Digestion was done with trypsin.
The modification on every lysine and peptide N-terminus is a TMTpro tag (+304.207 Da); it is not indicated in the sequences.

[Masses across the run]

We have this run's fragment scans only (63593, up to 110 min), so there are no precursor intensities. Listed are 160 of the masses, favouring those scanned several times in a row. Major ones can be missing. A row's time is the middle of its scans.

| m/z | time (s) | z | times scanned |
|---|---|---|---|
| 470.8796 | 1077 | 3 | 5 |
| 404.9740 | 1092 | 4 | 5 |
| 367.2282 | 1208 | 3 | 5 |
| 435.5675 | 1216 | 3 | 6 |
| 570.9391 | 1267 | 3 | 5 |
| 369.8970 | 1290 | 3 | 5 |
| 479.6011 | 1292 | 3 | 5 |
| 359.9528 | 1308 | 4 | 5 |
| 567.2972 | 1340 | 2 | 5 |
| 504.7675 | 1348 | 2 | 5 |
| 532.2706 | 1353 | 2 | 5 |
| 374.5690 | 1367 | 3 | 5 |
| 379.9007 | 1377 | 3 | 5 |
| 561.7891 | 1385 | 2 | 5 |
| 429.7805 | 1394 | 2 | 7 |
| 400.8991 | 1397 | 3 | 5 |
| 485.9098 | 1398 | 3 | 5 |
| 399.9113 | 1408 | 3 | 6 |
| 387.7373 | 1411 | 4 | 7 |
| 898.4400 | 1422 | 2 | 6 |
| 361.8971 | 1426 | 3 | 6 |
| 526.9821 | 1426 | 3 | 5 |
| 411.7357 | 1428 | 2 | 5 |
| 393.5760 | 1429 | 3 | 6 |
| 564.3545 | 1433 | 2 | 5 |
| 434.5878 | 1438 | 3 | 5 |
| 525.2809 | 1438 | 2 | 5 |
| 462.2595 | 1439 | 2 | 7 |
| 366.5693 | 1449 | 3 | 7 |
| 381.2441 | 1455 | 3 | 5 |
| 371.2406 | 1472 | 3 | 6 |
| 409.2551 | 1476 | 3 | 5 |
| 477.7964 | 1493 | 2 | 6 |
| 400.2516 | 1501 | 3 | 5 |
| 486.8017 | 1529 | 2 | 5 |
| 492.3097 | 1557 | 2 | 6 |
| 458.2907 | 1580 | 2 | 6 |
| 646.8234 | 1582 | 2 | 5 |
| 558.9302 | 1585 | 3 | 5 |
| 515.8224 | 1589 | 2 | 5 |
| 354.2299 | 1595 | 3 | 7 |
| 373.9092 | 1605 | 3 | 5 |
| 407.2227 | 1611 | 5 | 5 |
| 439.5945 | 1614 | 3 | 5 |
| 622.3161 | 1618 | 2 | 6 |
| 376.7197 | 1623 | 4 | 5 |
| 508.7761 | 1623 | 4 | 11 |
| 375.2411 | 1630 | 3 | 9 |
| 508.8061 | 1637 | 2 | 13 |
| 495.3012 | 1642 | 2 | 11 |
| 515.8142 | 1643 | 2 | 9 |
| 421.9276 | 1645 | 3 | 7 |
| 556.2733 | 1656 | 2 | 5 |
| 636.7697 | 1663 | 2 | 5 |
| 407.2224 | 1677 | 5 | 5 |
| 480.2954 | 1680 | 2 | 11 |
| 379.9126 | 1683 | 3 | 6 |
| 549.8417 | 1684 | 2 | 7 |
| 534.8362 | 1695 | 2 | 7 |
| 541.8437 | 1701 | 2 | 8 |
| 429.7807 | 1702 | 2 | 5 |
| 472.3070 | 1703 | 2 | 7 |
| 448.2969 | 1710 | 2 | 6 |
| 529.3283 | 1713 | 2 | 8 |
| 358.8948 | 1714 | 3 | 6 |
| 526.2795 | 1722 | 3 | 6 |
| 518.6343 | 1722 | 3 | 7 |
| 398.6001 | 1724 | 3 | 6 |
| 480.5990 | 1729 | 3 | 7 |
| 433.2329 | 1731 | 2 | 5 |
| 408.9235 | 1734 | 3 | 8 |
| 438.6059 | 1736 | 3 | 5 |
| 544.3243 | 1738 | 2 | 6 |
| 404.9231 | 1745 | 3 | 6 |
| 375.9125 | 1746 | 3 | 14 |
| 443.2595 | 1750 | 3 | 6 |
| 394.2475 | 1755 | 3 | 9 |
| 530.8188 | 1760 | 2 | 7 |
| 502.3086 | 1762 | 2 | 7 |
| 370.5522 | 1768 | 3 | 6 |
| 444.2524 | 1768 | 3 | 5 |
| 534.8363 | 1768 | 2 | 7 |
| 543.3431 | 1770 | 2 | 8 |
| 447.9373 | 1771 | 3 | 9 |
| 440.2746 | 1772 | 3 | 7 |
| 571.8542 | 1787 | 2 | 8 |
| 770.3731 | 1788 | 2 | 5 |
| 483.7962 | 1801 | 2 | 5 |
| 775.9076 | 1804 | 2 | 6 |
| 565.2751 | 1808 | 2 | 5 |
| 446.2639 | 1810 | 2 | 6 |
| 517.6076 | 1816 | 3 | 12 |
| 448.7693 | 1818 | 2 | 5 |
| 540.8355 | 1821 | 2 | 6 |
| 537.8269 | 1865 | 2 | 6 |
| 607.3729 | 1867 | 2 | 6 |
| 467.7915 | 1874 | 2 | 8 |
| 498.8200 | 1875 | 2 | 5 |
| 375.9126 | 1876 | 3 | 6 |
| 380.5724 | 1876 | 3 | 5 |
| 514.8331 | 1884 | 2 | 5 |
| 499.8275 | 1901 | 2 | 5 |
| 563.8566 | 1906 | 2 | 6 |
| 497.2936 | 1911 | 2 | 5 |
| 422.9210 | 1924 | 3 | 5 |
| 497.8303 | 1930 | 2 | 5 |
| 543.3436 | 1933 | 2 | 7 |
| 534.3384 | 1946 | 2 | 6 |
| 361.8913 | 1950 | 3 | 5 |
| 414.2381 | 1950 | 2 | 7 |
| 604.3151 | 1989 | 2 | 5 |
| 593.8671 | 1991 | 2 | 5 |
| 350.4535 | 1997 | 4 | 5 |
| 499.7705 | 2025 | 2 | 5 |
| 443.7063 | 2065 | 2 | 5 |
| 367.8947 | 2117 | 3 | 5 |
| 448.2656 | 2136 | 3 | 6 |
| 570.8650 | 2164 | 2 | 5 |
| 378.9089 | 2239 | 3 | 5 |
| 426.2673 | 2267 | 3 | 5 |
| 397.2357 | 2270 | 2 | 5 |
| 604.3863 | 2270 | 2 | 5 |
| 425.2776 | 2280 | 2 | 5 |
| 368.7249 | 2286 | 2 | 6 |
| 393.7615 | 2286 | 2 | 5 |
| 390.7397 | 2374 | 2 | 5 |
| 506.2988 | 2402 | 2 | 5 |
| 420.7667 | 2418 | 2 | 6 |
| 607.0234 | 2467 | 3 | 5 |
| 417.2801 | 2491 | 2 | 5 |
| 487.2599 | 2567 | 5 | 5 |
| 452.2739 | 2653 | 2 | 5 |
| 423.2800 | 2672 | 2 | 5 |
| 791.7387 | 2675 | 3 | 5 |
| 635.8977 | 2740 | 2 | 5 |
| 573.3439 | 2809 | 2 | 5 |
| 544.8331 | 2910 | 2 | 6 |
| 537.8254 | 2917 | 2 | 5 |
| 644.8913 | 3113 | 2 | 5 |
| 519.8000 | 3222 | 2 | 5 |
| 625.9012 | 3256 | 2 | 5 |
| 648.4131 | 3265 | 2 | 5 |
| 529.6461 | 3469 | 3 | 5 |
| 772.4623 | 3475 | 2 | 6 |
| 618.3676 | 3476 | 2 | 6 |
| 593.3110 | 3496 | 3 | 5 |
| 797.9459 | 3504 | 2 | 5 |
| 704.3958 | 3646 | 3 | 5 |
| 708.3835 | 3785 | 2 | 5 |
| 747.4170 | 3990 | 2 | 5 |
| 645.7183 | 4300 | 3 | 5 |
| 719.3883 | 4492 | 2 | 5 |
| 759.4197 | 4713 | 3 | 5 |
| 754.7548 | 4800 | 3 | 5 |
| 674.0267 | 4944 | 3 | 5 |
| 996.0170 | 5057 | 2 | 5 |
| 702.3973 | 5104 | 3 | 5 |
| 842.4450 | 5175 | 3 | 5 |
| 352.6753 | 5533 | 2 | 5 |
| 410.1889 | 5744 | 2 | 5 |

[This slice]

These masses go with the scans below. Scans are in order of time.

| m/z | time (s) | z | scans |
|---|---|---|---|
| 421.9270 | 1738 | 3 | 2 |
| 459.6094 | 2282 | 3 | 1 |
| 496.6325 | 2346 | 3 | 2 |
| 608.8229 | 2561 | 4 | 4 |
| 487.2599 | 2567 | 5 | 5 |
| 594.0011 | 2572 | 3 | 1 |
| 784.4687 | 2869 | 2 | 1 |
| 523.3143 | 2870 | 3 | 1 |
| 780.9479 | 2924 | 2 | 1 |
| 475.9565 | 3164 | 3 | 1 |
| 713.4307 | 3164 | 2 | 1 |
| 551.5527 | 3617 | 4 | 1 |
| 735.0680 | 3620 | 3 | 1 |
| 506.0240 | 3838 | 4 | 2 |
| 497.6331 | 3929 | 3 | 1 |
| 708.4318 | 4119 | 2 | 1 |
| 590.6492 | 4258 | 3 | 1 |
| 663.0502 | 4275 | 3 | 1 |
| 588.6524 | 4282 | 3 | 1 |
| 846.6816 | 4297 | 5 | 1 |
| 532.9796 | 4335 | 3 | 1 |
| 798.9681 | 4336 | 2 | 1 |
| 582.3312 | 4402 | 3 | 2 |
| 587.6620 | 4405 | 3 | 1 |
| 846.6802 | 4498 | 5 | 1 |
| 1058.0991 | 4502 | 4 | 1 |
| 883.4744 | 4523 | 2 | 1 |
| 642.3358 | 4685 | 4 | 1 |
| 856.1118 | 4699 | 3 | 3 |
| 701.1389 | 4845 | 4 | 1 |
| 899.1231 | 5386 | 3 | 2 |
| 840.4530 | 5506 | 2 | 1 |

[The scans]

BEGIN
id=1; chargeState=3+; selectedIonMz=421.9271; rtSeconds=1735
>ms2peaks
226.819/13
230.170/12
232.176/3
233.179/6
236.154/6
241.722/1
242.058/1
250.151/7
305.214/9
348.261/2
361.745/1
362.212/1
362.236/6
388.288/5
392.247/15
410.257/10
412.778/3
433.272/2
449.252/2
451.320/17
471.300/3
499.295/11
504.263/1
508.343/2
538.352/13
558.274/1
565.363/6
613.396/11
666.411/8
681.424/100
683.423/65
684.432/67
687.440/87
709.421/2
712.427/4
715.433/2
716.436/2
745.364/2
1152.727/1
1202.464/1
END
Explained peaks:
ion	m/z
y1	451.320
b2	499.295
intact tag	305.214
y4	666.411
b2 2+	250.151
y3	565.363
b1	362.236
a2	471.300
y2	508.343
ID: GHVTGGK (probable, 90%)

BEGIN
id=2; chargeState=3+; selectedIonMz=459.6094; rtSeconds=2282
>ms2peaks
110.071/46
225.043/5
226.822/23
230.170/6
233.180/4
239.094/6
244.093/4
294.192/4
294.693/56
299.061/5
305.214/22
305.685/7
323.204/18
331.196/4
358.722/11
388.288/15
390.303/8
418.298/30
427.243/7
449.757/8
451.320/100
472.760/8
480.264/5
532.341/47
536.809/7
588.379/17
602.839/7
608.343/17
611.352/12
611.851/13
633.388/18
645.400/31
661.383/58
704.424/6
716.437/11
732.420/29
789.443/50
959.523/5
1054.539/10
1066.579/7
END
Explained peaks:
ion	m/z
y1	451.320
b3	661.383
y2 2+	294.693
b5	789.443
b2	532.341
imm(H)	110.071
y3	645.400
b1	418.298
b4	732.420
intact tag	305.214
a3	633.388
y3 2+	323.204
y2	588.379
y4	716.437
y4 2+	358.722
a1	390.303
a4	704.424
y6	959.523
y6 2+	480.264
int NE	244.093
ID: LNEAGHK (confident, 99%)

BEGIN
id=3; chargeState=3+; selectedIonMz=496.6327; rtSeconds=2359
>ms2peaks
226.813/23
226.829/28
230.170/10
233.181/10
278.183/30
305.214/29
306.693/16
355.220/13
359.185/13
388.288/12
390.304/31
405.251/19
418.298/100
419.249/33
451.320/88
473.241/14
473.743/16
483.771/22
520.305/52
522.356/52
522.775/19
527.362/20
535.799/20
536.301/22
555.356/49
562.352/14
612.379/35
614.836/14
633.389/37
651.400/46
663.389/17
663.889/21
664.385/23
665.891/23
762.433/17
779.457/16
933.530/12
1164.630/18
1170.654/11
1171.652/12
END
Explained peaks:
ion	m/z
b1	418.298
y1	451.320
y2	522.356
b2	555.356
y3	651.400
y3-H2O	633.389
b3	612.379
b5 2+	419.249
a1	390.304
b2 2+	278.183
intact tag	305.214
y7 2+ iso1	536.301
b6 2+	483.771
a2	527.362
y7 2+	535.799
y4-NH3	762.433
y4	779.457
b3 2+	306.693
b4 2+	355.220
y6	933.530
ID: IHGPQEAK (confident, 99%)

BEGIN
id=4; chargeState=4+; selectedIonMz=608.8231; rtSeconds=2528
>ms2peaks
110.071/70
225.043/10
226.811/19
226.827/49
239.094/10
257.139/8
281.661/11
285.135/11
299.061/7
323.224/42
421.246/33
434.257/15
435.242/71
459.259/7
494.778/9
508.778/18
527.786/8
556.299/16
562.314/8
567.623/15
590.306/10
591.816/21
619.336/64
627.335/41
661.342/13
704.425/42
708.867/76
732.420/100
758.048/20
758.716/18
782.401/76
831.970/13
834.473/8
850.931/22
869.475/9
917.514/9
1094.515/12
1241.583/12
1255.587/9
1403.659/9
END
Explained peaks:
ion	m/z
b4	732.420
y13 2+	708.867
y14 2+	782.401
b5 2+	435.242
imm(H)	110.071
b3	619.336
a4	704.425
y15 2+	850.931
b6 2+	508.778
b1	434.257
y15 3+	567.623
int HF	285.135
b5	869.475
b2	562.314
int HF-CO	257.139
ID: EQGLHFIQPGRFVLPGDM(ox)A (unlikely, 30%) / EQGLHFIQPGRFVLP(ox)GDMA (unlikely, 30%) / EQGLHFIQP(ox)GRFVLPGDMA (unlikely, 25%)
Same sequence; the site is what is uncertain.

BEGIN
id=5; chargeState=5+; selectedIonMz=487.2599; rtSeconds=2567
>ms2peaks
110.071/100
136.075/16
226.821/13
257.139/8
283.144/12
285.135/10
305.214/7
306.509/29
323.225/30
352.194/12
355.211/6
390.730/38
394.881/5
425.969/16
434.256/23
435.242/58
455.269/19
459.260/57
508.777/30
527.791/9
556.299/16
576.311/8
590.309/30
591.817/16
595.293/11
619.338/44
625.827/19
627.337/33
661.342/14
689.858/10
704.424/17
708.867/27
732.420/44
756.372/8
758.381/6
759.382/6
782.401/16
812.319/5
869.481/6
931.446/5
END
Explained peaks:
ion	m/z
imm(H)	110.071
b5 2+	435.242
b4	732.420
b3	619.338
b6 2+	508.777
y13 2+	708.867
b1	434.256
a4	704.424
y14 2+	782.401
int HF	285.135
int HF-CO	257.139
intact tag	305.214
b5	869.481
ID: EQGLHFIQPGRFVLPGDM(ox)A (unlikely, 35%) / EQGLHFIQPGRFVLP(ox)GDMA (unlikely, 25%) / EQGLHFIQP(ox)GRFVLPGDMA (unlikely, 20%)
Same sequence; the site is what is uncertain.

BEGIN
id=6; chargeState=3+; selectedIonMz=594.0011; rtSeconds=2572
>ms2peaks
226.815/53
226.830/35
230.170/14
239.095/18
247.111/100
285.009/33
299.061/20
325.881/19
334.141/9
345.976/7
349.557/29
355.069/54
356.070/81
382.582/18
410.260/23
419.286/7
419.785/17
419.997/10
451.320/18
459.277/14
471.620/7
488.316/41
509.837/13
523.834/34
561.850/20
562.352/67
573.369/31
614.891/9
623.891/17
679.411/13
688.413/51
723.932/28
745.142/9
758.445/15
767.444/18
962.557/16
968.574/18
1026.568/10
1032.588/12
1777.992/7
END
Explained peaks:
ion	m/z
y2	247.111
b7 2+	688.413
b3 2+	488.316
b4 2+	523.834
b5 2+	573.369
b8 2+	723.932
b9 2+	767.444
b6 2+	623.891
b2 2+	419.785
b9-H2O 2+	758.445
b7-H2O 2+	679.411
b6-H2O 2+	614.891
y3	334.141
ID: TKHAVTEASPM (confident, 99%)

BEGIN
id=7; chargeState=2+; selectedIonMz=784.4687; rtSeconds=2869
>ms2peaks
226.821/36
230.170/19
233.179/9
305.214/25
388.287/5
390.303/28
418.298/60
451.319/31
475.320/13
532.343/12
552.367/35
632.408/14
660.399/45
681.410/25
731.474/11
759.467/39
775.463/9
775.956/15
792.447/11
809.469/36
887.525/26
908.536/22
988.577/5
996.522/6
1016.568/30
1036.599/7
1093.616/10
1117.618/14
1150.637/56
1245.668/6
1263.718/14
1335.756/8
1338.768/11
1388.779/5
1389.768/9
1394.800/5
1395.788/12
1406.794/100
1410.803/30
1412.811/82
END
Explained peaks:
ion	m/z
b1	418.298
y8	1150.637
b4	660.399
b5	759.467
y4	809.469
y2	552.367
y1	451.319
b7	1016.568
a1	390.303
b6	887.525
y3	681.410
intact tag	305.214
y5	908.536
prec-NH3 2+	775.956
b8	1117.618
a4	632.408
b2	475.320
b3	532.343
a5	731.474
y4-NH3	792.447
y7	1093.616
prec-H2O 2+	775.463
y6	1036.599
a7	988.577
ID: IGGQVQETK (confident, 99%)

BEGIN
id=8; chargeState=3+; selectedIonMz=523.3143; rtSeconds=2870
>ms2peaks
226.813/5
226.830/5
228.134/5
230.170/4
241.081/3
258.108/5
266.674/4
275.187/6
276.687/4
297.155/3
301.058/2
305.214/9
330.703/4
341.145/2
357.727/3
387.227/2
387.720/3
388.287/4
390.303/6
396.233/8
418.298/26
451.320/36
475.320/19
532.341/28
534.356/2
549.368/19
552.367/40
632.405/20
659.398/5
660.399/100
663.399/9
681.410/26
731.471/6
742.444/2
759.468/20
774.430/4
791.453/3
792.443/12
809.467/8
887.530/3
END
Same neutral mass as scan 7, at another charge and at about the same time. Shared peaks include that scan's b3, b4, b5, b6, y1, y2, y3 and y4.
Explained peaks:
ion	m/z
b4	660.399
y2	552.367
y1	451.320
b3	532.341
y3	681.410
b1	418.298
b5	759.468
a4	632.405
b2	475.320
y4-NH3	792.443
y3-H2O	663.399
intact tag	305.214
y4-H2O 2+	396.233
y4	809.467
a5	731.471
a1	390.303
int QV	228.134
int QE	258.108
y2 2+	276.687
y4-H2O	791.453
b6	887.530
b5-NH3	742.444
y2-H2O	534.356
ID: IGGQVQETK (confident, 99%)

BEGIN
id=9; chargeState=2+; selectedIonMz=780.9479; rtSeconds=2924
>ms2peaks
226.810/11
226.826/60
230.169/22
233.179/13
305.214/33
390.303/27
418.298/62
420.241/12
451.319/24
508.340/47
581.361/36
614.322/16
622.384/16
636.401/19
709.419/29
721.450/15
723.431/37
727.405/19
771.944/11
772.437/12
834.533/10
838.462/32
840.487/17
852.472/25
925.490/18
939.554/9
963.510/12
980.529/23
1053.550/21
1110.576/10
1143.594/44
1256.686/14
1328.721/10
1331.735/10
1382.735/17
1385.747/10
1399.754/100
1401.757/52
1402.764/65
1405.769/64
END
Explained peaks:
ion	m/z
b1	418.298
y2	508.340
y7	1143.594
y4	723.431
b2	581.361
intact tag	305.214
b4	838.462
b3	709.419
a1	390.303
y5	852.472
y1	451.319
y6	980.529
b6	1053.550
y3	636.401
b5	925.490
y6-NH3	963.510
prec-NH3 2+	772.437
prec-H2O 2+	771.944
b7	1110.576
ID: LYQESQGK (confident, 99%)
Apparently also in the isolation window: DGHLIVNGK (2+, m/z 780.97): b3 614.322, y3 622.384, y4 721.450, b4 727.405, y5 834.533, b5 840.487, b6 939.554

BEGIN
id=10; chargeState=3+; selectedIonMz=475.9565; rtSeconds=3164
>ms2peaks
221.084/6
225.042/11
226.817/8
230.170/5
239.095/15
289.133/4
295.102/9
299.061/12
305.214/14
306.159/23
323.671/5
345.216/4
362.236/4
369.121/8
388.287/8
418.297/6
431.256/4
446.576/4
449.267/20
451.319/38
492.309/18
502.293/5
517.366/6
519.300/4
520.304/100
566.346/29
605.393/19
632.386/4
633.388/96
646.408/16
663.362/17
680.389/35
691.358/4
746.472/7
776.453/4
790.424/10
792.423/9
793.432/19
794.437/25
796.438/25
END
Explained peaks:
ion	m/z
b3	520.304
b4	633.388
y1	451.319
y3	680.389
y2	566.346
b2	449.267
a4	605.393
a3	492.309
y3-NH3	663.362
intact tag	305.214
b5	746.472
b3-H2O	502.293
y4-NH3	776.453
b2-H2O	431.256
b1	362.236
ID: GSALINDK (confident, 99%)

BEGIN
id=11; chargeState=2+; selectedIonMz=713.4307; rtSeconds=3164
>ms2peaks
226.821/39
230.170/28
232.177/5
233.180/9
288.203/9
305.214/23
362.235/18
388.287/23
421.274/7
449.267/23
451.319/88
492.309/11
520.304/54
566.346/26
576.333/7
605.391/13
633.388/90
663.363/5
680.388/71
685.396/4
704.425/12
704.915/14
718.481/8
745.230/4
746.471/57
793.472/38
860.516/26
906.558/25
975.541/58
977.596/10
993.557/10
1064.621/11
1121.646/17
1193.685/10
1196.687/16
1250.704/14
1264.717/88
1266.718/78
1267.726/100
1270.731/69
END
The same neutral mass as scan 10, in a different charge state and at about the same time. Recurring here: that scan's b1, b2, b3, b4, b5, y1, y2 and y3.
Explained peaks:
ion	m/z
b4	633.388
y1	451.319
y3	680.388
b7	975.541
b5	746.471
b3	520.304
y4	793.472
b6	860.516
y2	566.346
y5	906.558
b2	449.267
intact tag	305.214
b1	362.235
prec-NH3 2+	704.915
a4	605.391
prec-H2O 2+	704.425
a3	492.309
y7	1064.621
y6	977.596
a5	718.481
a2	421.274
y3-NH3	663.363
ID: GSALINDK (confident, 99%)

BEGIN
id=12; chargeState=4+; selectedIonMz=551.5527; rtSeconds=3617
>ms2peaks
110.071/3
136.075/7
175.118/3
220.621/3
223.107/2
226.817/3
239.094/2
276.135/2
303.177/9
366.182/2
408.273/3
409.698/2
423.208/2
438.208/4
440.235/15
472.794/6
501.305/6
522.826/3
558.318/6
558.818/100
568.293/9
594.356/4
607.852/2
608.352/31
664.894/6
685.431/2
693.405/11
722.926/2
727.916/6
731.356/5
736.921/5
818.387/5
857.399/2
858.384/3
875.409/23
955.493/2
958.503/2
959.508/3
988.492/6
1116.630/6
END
Explained peaks:
ion	m/z
b8 2+	558.818
b9 2+	608.352
y8	875.409
y4	440.235
b11 2+	693.405
y5	568.293
y3	303.177
imm(Y)	136.075
b8	1116.630
b6 2+	472.794
b10 2+	664.894
b12-H2O 2+	727.916
b7 2+	501.305
y9	988.492
b12 2+	736.921
y7	818.387
y6	731.356
y8 2+	438.208
y8-NH3	858.384
y4 2+	220.621
imm(H)	110.071
b5 2+	408.273
y1	175.118
y4-NH3	423.208
y6 2+	366.182
b4-NH3	685.431
y7 2+	409.698
y5-NH3 2+	276.135
y8-H2O	857.399
ID: RVAALEGDVLGSYQHGAR (confident, 99%)

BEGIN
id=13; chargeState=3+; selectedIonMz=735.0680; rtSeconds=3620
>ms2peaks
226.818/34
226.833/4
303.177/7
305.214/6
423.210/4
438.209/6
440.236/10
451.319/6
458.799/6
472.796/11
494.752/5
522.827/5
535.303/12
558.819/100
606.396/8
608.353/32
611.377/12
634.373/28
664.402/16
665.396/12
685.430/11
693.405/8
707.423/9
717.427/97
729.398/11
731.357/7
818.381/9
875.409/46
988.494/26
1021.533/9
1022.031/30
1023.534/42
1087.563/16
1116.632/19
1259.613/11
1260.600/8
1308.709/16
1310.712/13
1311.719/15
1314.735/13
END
Same neutral mass as scan 12, in a different charge state and at about the same time. The peaks in common include scan 12's b11 2+, y3, y4, y6, y7, y8, y8 2+ and y9.
Explained peaks:
ion	m/z
b8 2+	558.819
y8	875.409
b9 2+	608.353
y9	988.494
b8	1116.632
y10	1087.563
b4-NH3	685.430
b6 2+	472.796
prec-NH3 3+	729.398
y12	1259.613
y4	440.236
y7	818.381
b11 2+	693.405
y3	303.177
y6	731.357
intact tag	305.214
y8 2+	438.209
y9 2+	494.752
y4-NH3	423.210
ID: RVAALEGDVLGSYQHGAR (probable, 90%)

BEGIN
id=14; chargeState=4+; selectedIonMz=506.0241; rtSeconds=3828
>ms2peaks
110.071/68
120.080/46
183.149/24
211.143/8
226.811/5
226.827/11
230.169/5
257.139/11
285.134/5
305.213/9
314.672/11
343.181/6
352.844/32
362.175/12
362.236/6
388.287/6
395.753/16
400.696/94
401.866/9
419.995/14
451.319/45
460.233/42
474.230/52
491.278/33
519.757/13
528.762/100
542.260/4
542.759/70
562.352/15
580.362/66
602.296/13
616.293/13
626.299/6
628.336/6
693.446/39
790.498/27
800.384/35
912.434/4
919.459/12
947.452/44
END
Explained peaks:
ion	m/z
b5 2+	400.696
b7 2+	542.759
imm(H)	110.071
y2	580.362
b6 2+	474.230
imm(F)	120.080
y1	451.319
b6	947.452
y3	693.446
b5	800.384
b2	491.278
y4	790.498
int PL-CO	183.149
y4 2+	395.753
y2-H2O	562.352
b8 2+	616.293
a6	919.459
b7 3+	362.175
b3 2+	314.672
int FH-CO	257.139
intact tag	305.213
int PL	211.143
b1	362.236
b4 2+	343.181
b3	628.336
int FH	285.134
ID: GEHGDFHFPLEK (confident, 99%)

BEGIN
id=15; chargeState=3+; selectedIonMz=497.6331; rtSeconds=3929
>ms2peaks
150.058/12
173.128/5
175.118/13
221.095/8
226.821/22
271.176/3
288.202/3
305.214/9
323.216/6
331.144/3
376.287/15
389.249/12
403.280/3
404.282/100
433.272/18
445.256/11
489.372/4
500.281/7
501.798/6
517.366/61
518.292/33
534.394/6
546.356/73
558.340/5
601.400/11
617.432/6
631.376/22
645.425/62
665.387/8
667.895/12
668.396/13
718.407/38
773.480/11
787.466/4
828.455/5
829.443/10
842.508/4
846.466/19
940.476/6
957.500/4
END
Explained peaks:
ion	m/z
b1	404.282
b3	645.425
b2	517.366
y6	718.407
y4	518.292
y5	631.376
y7	846.466
a1	376.287
y1	175.118
y3	389.249
b4	773.480
y7-NH3	829.443
intact tag	305.214
y4-H2O	500.281
a3	617.432
y7-H2O	828.455
a2	489.372
y8-NH3	957.500
b5-H2O	842.508
y2-NH3	271.176
y2	288.202
ID: VIQQSIETIR (confident, 99%)

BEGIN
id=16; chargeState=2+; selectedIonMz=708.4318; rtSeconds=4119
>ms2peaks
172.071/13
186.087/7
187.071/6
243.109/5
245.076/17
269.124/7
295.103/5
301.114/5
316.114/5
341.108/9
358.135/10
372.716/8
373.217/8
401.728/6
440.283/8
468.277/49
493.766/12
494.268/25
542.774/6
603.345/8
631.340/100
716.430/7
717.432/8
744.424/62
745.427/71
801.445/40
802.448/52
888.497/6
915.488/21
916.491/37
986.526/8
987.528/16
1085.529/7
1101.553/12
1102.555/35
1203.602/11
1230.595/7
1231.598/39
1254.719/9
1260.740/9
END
Explained peaks:
ion	m/z
b5-H2O	801.445
ID: SLGEQIPLVR (possible, 60%)

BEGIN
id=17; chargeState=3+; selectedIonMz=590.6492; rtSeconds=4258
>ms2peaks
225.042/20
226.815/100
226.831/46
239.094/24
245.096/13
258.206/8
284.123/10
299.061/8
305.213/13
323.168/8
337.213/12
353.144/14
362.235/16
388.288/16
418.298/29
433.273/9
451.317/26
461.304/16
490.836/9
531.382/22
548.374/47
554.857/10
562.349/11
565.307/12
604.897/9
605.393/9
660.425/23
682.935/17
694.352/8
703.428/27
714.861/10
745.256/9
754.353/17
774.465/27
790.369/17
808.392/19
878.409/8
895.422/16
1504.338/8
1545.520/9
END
Explained peaks:
ion	m/z
b1	418.298
b4	774.465
b3	660.425
b2	531.382
y6	808.392
y7	895.422
intact tag	305.213
y4	565.307
y5	694.352
ID: LLENTSNESW(kyn)LR (probable, 85%)

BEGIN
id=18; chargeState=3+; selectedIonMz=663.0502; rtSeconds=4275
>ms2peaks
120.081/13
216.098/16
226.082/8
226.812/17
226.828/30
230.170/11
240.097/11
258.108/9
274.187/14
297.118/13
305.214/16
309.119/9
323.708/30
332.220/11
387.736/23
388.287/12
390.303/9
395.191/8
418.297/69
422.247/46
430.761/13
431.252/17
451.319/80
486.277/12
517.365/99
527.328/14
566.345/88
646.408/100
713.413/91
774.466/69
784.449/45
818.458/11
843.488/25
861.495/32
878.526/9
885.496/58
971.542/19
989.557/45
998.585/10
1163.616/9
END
Explained peaks:
ion	m/z
b3	646.408
b2	517.365
y3	713.413
y2	566.345
y1	451.319
b4	774.466
b1	418.297
y5	885.496
y4	784.449
b6	989.557
b5	861.495
b5-H2O	843.488
b6-H2O	971.542
int QS	216.098
intact tag	305.214
imm(F)	120.081
int EQ-H2O	240.097
y6	998.585
a1	390.303
int EQ	258.108
ID: IVEQSQITAFDK (confident, 99%)

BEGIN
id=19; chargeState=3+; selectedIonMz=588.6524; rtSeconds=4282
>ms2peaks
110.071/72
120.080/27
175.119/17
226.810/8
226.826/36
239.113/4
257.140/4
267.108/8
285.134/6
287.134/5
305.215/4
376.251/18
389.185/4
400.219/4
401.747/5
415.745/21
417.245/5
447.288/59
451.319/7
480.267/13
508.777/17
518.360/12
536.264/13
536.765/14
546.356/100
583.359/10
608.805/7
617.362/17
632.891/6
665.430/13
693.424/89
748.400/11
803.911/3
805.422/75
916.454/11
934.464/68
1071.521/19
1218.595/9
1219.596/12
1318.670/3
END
Explained peaks:
ion	m/z
b3	546.356
b4	693.424
y7	805.422
imm(H)	110.071
y8	934.464
b2	447.288
imm(F)	120.080
b5 2+	415.745
y9	1071.521
b1	376.251
b7 2+	508.777
y1	175.119
y5	617.362
y9 2+ iso1	536.765
b6 2+	480.267
a4	665.430
y9 2+	536.264
y10 iso1	1219.596
a3	518.360
y6	748.400
y8-H2O	916.454
y10	1218.595
int HE	267.108
b9-H2O 2+	608.805
int FH	285.134
y3	417.245
y2-NH3	287.134
y3-NH3	400.219
intact tag	305.215
int FH-CO	257.140
int HE-CO	239.113
int GMSI	389.185
ID: AAVFHEGMSIIER (confident, 99%)

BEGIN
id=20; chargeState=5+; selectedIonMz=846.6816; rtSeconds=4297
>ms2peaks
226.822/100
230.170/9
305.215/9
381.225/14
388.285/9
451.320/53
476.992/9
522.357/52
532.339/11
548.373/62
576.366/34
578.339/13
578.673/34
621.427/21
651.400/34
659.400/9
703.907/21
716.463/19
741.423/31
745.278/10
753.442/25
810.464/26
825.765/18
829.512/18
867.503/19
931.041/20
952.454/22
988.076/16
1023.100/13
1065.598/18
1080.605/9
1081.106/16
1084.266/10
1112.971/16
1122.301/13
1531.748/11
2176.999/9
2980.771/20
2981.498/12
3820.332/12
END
Explained peaks:
ion	m/z
a3	548.373
y1	451.320
y2	522.357
b3	576.366
y3	651.400
b10 2+	810.464
b9 2+	753.442
b8 2+	703.907
b12 2+	931.041
b15 2+ iso1	1081.106
y4-H2O 2+	381.225
b14 2+	1023.100
b24 3+	1084.266
intact tag	305.215
b15 2+	1080.605
ID: TGIPDADKVNIQIADGKATVTGDGLSQEAK (probable, 90%)

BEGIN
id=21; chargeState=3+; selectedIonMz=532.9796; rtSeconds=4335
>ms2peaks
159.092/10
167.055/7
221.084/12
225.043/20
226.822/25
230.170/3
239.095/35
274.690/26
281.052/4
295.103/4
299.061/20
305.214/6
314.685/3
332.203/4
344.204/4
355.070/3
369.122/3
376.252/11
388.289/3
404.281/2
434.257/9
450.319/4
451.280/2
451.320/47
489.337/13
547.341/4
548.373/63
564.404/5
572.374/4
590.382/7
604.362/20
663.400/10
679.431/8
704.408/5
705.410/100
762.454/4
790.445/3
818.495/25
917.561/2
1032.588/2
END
Explained peaks:
ion	m/z
y1	451.320
b3	604.362
imm(W)	159.092
b1	434.257
y3	679.431
intact tag	305.214
y2	564.404
b2	547.341
b4	790.445
y6-H2O	1032.588
ID: ELGWQDIK (confident, 99%)

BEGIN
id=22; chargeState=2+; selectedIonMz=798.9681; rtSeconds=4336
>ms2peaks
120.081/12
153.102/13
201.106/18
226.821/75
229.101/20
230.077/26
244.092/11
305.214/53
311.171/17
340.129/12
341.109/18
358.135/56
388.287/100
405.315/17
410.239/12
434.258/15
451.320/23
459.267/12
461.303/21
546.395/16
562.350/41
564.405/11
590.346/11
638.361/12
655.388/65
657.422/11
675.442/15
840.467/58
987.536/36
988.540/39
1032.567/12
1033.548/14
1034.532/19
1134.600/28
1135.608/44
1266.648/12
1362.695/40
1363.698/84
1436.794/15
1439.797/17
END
Same neutral mass as scan 21, in a different charge state and at about the same time. Shared peaks include that scan's b1, y1 and y2.
Explained peaks:
ion	m/z
intact tag	305.214
y1	451.320
y2-H2O	546.395
b1	434.258
y6-NH3	1033.548
y6-H2O	1032.567
y2	564.405
ID: ELGWQDIK (possible, 55%)

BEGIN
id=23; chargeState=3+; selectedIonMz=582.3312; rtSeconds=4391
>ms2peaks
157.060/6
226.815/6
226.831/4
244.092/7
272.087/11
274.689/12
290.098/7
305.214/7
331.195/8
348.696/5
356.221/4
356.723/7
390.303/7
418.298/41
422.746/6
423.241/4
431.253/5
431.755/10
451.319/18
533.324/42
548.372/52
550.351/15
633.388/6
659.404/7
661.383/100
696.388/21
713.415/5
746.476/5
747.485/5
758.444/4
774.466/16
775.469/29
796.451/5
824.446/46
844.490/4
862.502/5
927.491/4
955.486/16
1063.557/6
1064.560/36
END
Explained peaks:
ion	m/z
y2	548.372
b4	824.446
b1	418.298
b3	696.388
y1	451.319
b5	955.486
y2 2+	274.689
a1	390.303
y3-H2O	659.404
intact tag	305.214
a4	796.451
a5	927.491
ID: LYDQMLEPK (confident, 98%)

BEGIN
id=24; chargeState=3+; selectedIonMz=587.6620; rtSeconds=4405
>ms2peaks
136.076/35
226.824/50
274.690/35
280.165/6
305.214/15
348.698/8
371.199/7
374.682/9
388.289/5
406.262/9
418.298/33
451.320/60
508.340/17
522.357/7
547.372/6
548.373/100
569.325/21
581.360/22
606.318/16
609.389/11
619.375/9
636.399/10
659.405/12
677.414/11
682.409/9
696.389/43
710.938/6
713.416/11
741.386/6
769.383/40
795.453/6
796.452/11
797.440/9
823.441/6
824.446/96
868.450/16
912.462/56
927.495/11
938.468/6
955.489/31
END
Relative to scan 23, the neutral mass is about 15.99 Da heavier. Recurring here: scan 23's b1, b3, b4, y1, y2 and y2 2+.
Explained peaks:
ion	m/z
y2	548.373
b4	824.446
y1	451.320
b3	696.389
imm(Y)	136.076
y2 2+	274.690
b1	418.298
b2	581.360
intact tag	305.214
y3-H2O	659.405
y3	677.414
a4	796.452
ID: LYDQM(ox)LEPK (confident, 99%)
Apparently also in the isolation window: DWYVVDATGK (3+, m/z 587.99): y2 508.340, b2 606.318, y3 609.389, b3 769.383, y5 795.453, b4 868.450

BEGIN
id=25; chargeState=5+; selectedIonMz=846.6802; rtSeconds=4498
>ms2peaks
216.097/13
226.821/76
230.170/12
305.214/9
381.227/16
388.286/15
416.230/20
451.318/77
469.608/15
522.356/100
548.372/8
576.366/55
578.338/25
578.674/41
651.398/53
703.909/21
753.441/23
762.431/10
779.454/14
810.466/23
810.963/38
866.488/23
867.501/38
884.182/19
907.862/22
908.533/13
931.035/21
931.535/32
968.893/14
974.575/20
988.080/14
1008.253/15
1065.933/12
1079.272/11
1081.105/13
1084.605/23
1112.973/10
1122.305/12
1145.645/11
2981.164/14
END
The same precursor as scan 20, but 3 min later. Recurring here: scan 20's b3, b8 2+, b9 2+, b10 2+, b12 2+, y1, y2 and y3.
Explained peaks:
ion	m/z
y2	522.356
y1	451.318
b3	576.366
y3	651.398
b10 2+ iso1	810.963
b12 2+ iso1	931.535
y5	866.488
b10 2+	810.466
b9 2+	753.441
b12 2+	931.035
b8 2+	703.909
y4-H2O 2+	381.227
y4	779.454
int SQ	216.097
y4-NH3	762.431
intact tag	305.214
a3	548.372
ID: TGIPDADKVNIQIADGKATVTGDGLSQEAK (probable, 90%)

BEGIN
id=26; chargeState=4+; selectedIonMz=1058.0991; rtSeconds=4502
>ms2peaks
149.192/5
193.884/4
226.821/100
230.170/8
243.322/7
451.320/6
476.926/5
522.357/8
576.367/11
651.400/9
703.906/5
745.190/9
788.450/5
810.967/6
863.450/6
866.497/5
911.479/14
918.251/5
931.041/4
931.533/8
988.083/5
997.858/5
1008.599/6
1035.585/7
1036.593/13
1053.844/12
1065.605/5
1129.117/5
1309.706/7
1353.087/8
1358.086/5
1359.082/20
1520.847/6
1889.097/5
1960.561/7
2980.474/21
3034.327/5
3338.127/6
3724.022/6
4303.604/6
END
The same neutral mass as scan 25, at another charge and at about the same time. The peaks in common include scan 25's b3, b8 2+, b12 2+, y1, y2, y3 and y5.
Explained peaks:
ion	m/z
y7	1036.593
prec-NH3 4+	1053.844
b3	576.367
y3	651.400
y2	522.357
y15 2+	1035.585
y10	1309.706
y1	451.320
y5	866.497
b5	788.450
b8 2+	703.906
b12 2+	931.041
ID: TGIPDADKVNIQIADGKATVTGDGLSQEAK (probable, 90%)

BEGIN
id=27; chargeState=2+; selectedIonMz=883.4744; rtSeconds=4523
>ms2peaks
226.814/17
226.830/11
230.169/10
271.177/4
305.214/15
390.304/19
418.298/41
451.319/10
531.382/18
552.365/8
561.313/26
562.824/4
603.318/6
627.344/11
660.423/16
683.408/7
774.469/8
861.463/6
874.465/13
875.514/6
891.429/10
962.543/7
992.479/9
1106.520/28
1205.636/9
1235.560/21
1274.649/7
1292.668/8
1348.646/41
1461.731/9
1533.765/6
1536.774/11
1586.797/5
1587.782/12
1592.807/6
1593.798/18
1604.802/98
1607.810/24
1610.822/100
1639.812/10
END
Against scan 17, the neutral mass is about 3.99 Da lighter. Recurring here: that scan's b1, b2, b3 and b4. Shifted by that mass: scan 17's y4 to 561.313, y7 to 891.429.
Explained peaks:
ion	m/z
b1	418.298
y11	1348.646
y9	1106.520
y4	561.313
y10	1235.560
a1	390.304
b2	531.382
b3	660.423
intact tag	305.214
prec-H2O 2+	874.465
y7	891.429
b8	1205.636
y8	992.479
b9	1292.668
b4	774.469
b9-H2O	1274.649
b6	962.543
b5	875.514
y2-NH3	271.177
ID: LLENTSNESWLR (confident, 99%)

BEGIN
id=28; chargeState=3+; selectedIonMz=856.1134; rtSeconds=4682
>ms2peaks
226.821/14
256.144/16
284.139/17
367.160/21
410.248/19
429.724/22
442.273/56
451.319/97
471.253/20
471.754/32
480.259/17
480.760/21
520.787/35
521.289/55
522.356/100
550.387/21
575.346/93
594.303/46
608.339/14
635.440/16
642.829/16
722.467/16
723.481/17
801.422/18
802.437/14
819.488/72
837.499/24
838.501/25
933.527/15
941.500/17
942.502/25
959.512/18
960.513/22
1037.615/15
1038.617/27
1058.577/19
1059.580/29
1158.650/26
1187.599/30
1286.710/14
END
Explained peaks:
ion	m/z
y1	451.319
y5	819.488
b1	442.273
b8 2+	594.303
b8	1187.599
b5 2+	429.724
y2	550.387
y5 2+	410.248
b4	801.422
b9 2+	642.829
y6	933.527
ID: HPFDGITDPWYNPGDVK (confident, 99%)
Apparently also in the isolation window: QAAPEGTVVGAQISIDSLAK (3+, m/z 855.16): y2 522.356, b3 575.346, y3 635.440, y4 722.467, y5 837.499, b7 959.512, y7 1037.615, b8 1058.577

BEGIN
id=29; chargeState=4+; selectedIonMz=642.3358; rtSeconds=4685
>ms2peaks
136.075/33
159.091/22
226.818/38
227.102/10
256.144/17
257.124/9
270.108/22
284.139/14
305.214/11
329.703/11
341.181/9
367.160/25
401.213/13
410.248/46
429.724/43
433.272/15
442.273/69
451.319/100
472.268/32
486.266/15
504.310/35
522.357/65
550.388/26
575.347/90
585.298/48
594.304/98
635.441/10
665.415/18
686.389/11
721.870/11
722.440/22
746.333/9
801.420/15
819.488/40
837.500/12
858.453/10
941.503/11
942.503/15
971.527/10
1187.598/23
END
The same neutral mass as scan 28, at another charge and at about the same time. Recurring here: that scan's b4, b5 2+, b8, b8 2+, y1, y2, y5 and y5 2+.
Explained peaks:
ion	m/z
y1	451.319
b8 2+	594.304
b1	442.273
b8-H2O 2+	585.298
y5 2+	410.248
b5 2+	429.724
y5	819.488
imm(Y)	136.075
y2	550.388
b8	1187.598
int PGD	270.108
y4	722.440
imm(W)	159.091
y3	665.415
int PW-CO	256.144
b6 2+	486.266
b4	801.420
int PW	284.139
b4 2+	401.213
b3	686.389
intact tag	305.214
b6	971.527
ID: HPFDGITDPWYNPGDVK (confident, 99%)

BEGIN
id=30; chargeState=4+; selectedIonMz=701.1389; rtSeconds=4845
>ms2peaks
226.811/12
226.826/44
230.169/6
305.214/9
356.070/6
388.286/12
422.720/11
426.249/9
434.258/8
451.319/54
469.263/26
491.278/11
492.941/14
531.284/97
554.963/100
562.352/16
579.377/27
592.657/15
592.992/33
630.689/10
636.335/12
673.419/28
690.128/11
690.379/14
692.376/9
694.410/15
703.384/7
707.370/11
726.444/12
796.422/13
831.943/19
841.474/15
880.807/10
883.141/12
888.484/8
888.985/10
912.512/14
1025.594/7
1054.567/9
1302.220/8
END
Explained peaks:
ion	m/z
b10 3+	554.963
b9 3+	531.284
y1	451.319
b11 3+ iso1	592.992
y2	579.377
b7 3+	469.263
b10 2+	831.943
y2-NH3	562.352
b11 3+	592.657
y4	841.474
y5	912.512
b8 3+	492.941
b9 2+	796.422
y3	726.444
b3	636.335
b4	707.370
b5 2+	422.720
b11 2+ iso1	888.985
b6 3+	426.249
b14 3+	692.376
intact tag	305.214
b11 2+	888.484
b7 2+	703.384
y6	1025.594
ID: MAEAHKEADAILADFQK with an M+1 precursor (probable, 90%)

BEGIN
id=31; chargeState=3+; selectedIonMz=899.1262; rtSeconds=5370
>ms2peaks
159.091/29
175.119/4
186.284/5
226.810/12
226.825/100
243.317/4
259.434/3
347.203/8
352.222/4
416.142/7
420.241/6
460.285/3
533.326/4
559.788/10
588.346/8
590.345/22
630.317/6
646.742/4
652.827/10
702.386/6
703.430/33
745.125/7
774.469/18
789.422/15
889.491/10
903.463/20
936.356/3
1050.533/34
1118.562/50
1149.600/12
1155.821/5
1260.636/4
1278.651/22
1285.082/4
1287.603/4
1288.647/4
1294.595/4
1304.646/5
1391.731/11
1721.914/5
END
Explained peaks:
ion	m/z
b8	1118.562
y10	1050.533
b4	703.430
imm(W)	159.091
b3	590.345
y12	1278.651
y9	903.463
b5	774.469
y8	789.422
y11	1149.600
y13	1391.731
b6	889.491
y6	588.346
y3	347.203
int ADND	416.142
b1	420.241
y7	702.386
b9	1304.646
y1	175.119
b2	533.326
y12-H2O	1260.636
b9-NH3	1287.603
y4	460.285
ID: DLGIADNDWIEVFNSNGALTAR (confident, 99%)

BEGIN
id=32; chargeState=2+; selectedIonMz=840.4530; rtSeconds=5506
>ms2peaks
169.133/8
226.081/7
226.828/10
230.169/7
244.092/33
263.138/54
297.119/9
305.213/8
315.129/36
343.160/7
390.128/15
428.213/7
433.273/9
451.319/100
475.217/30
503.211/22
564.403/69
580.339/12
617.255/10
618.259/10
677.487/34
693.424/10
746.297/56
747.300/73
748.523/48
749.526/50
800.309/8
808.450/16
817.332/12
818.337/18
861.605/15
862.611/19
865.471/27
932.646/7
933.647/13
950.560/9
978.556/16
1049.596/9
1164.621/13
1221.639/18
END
Explained peaks:
ion	m/z
y2	263.138
b5	865.471
b9	1221.639
b6	978.556
b4	808.450
b8	1164.621
b2	580.339
b3	693.424
b1	433.273
a6	950.560
b7	1049.596
intact tag	305.213
ID: QFLDGIADGPVPF (confident, 99%)

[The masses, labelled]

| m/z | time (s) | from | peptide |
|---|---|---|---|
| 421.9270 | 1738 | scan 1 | GHVTGGK |
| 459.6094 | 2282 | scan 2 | LNEAGHK |
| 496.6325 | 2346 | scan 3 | IHGPQEAK |
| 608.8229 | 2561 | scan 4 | EQGLHFIQPGRFVLPGDM(ox)A (site uncertain) |
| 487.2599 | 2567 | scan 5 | EQGLHFIQPGRFVLPGDM(ox)A (only a guess) |
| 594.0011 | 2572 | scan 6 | TKHAVTEASPM |
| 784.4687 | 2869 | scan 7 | IGGQVQETK |
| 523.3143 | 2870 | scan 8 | IGGQVQETK |
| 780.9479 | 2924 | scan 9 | LYQESQGK |
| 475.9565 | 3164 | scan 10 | GSALINDK |
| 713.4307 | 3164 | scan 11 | GSALINDK |
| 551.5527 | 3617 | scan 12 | RVAALEGDVLGSYQHGAR |
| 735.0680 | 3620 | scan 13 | RVAALEGDVLGSYQHGAR |
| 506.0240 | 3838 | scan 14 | GEHGDFHFPLEK |
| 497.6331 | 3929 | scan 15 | VIQQSIETIR |
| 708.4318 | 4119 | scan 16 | SLGEQIPLVR (uncertain) |
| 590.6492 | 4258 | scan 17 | LLENTSNESW(kyn)LR |
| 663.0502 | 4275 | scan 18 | IVEQSQITAFDK |
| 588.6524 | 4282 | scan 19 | AAVFHEGMSIIER |
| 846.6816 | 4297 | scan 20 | TGIPDADKVNIQIADGKATVTGDGLSQEAK |
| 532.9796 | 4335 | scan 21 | ELGWQDIK |
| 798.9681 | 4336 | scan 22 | ELGWQDIK (uncertain) |
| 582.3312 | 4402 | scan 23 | LYDQMLEPK |
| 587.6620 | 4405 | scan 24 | LYDQM(ox)LEPK |
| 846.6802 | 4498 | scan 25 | TGIPDADKVNIQIADGKATVTGDGLSQEAK |
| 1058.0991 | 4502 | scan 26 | TGIPDADKVNIQIADGKATVTGDGLSQEAK |
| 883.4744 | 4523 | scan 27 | LLENTSNESWLR |
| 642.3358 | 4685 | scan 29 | HPFDGITDPWYNPGDVK |
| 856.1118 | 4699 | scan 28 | HPFDGITDPWYNPGDVK |
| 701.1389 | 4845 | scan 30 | MAEAHKEADAILADFQK with an M+1 precursor |
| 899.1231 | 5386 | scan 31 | DLGIADNDWIEVFNSNGALTAR |
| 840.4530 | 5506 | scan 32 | QFLDGIADGPVPF |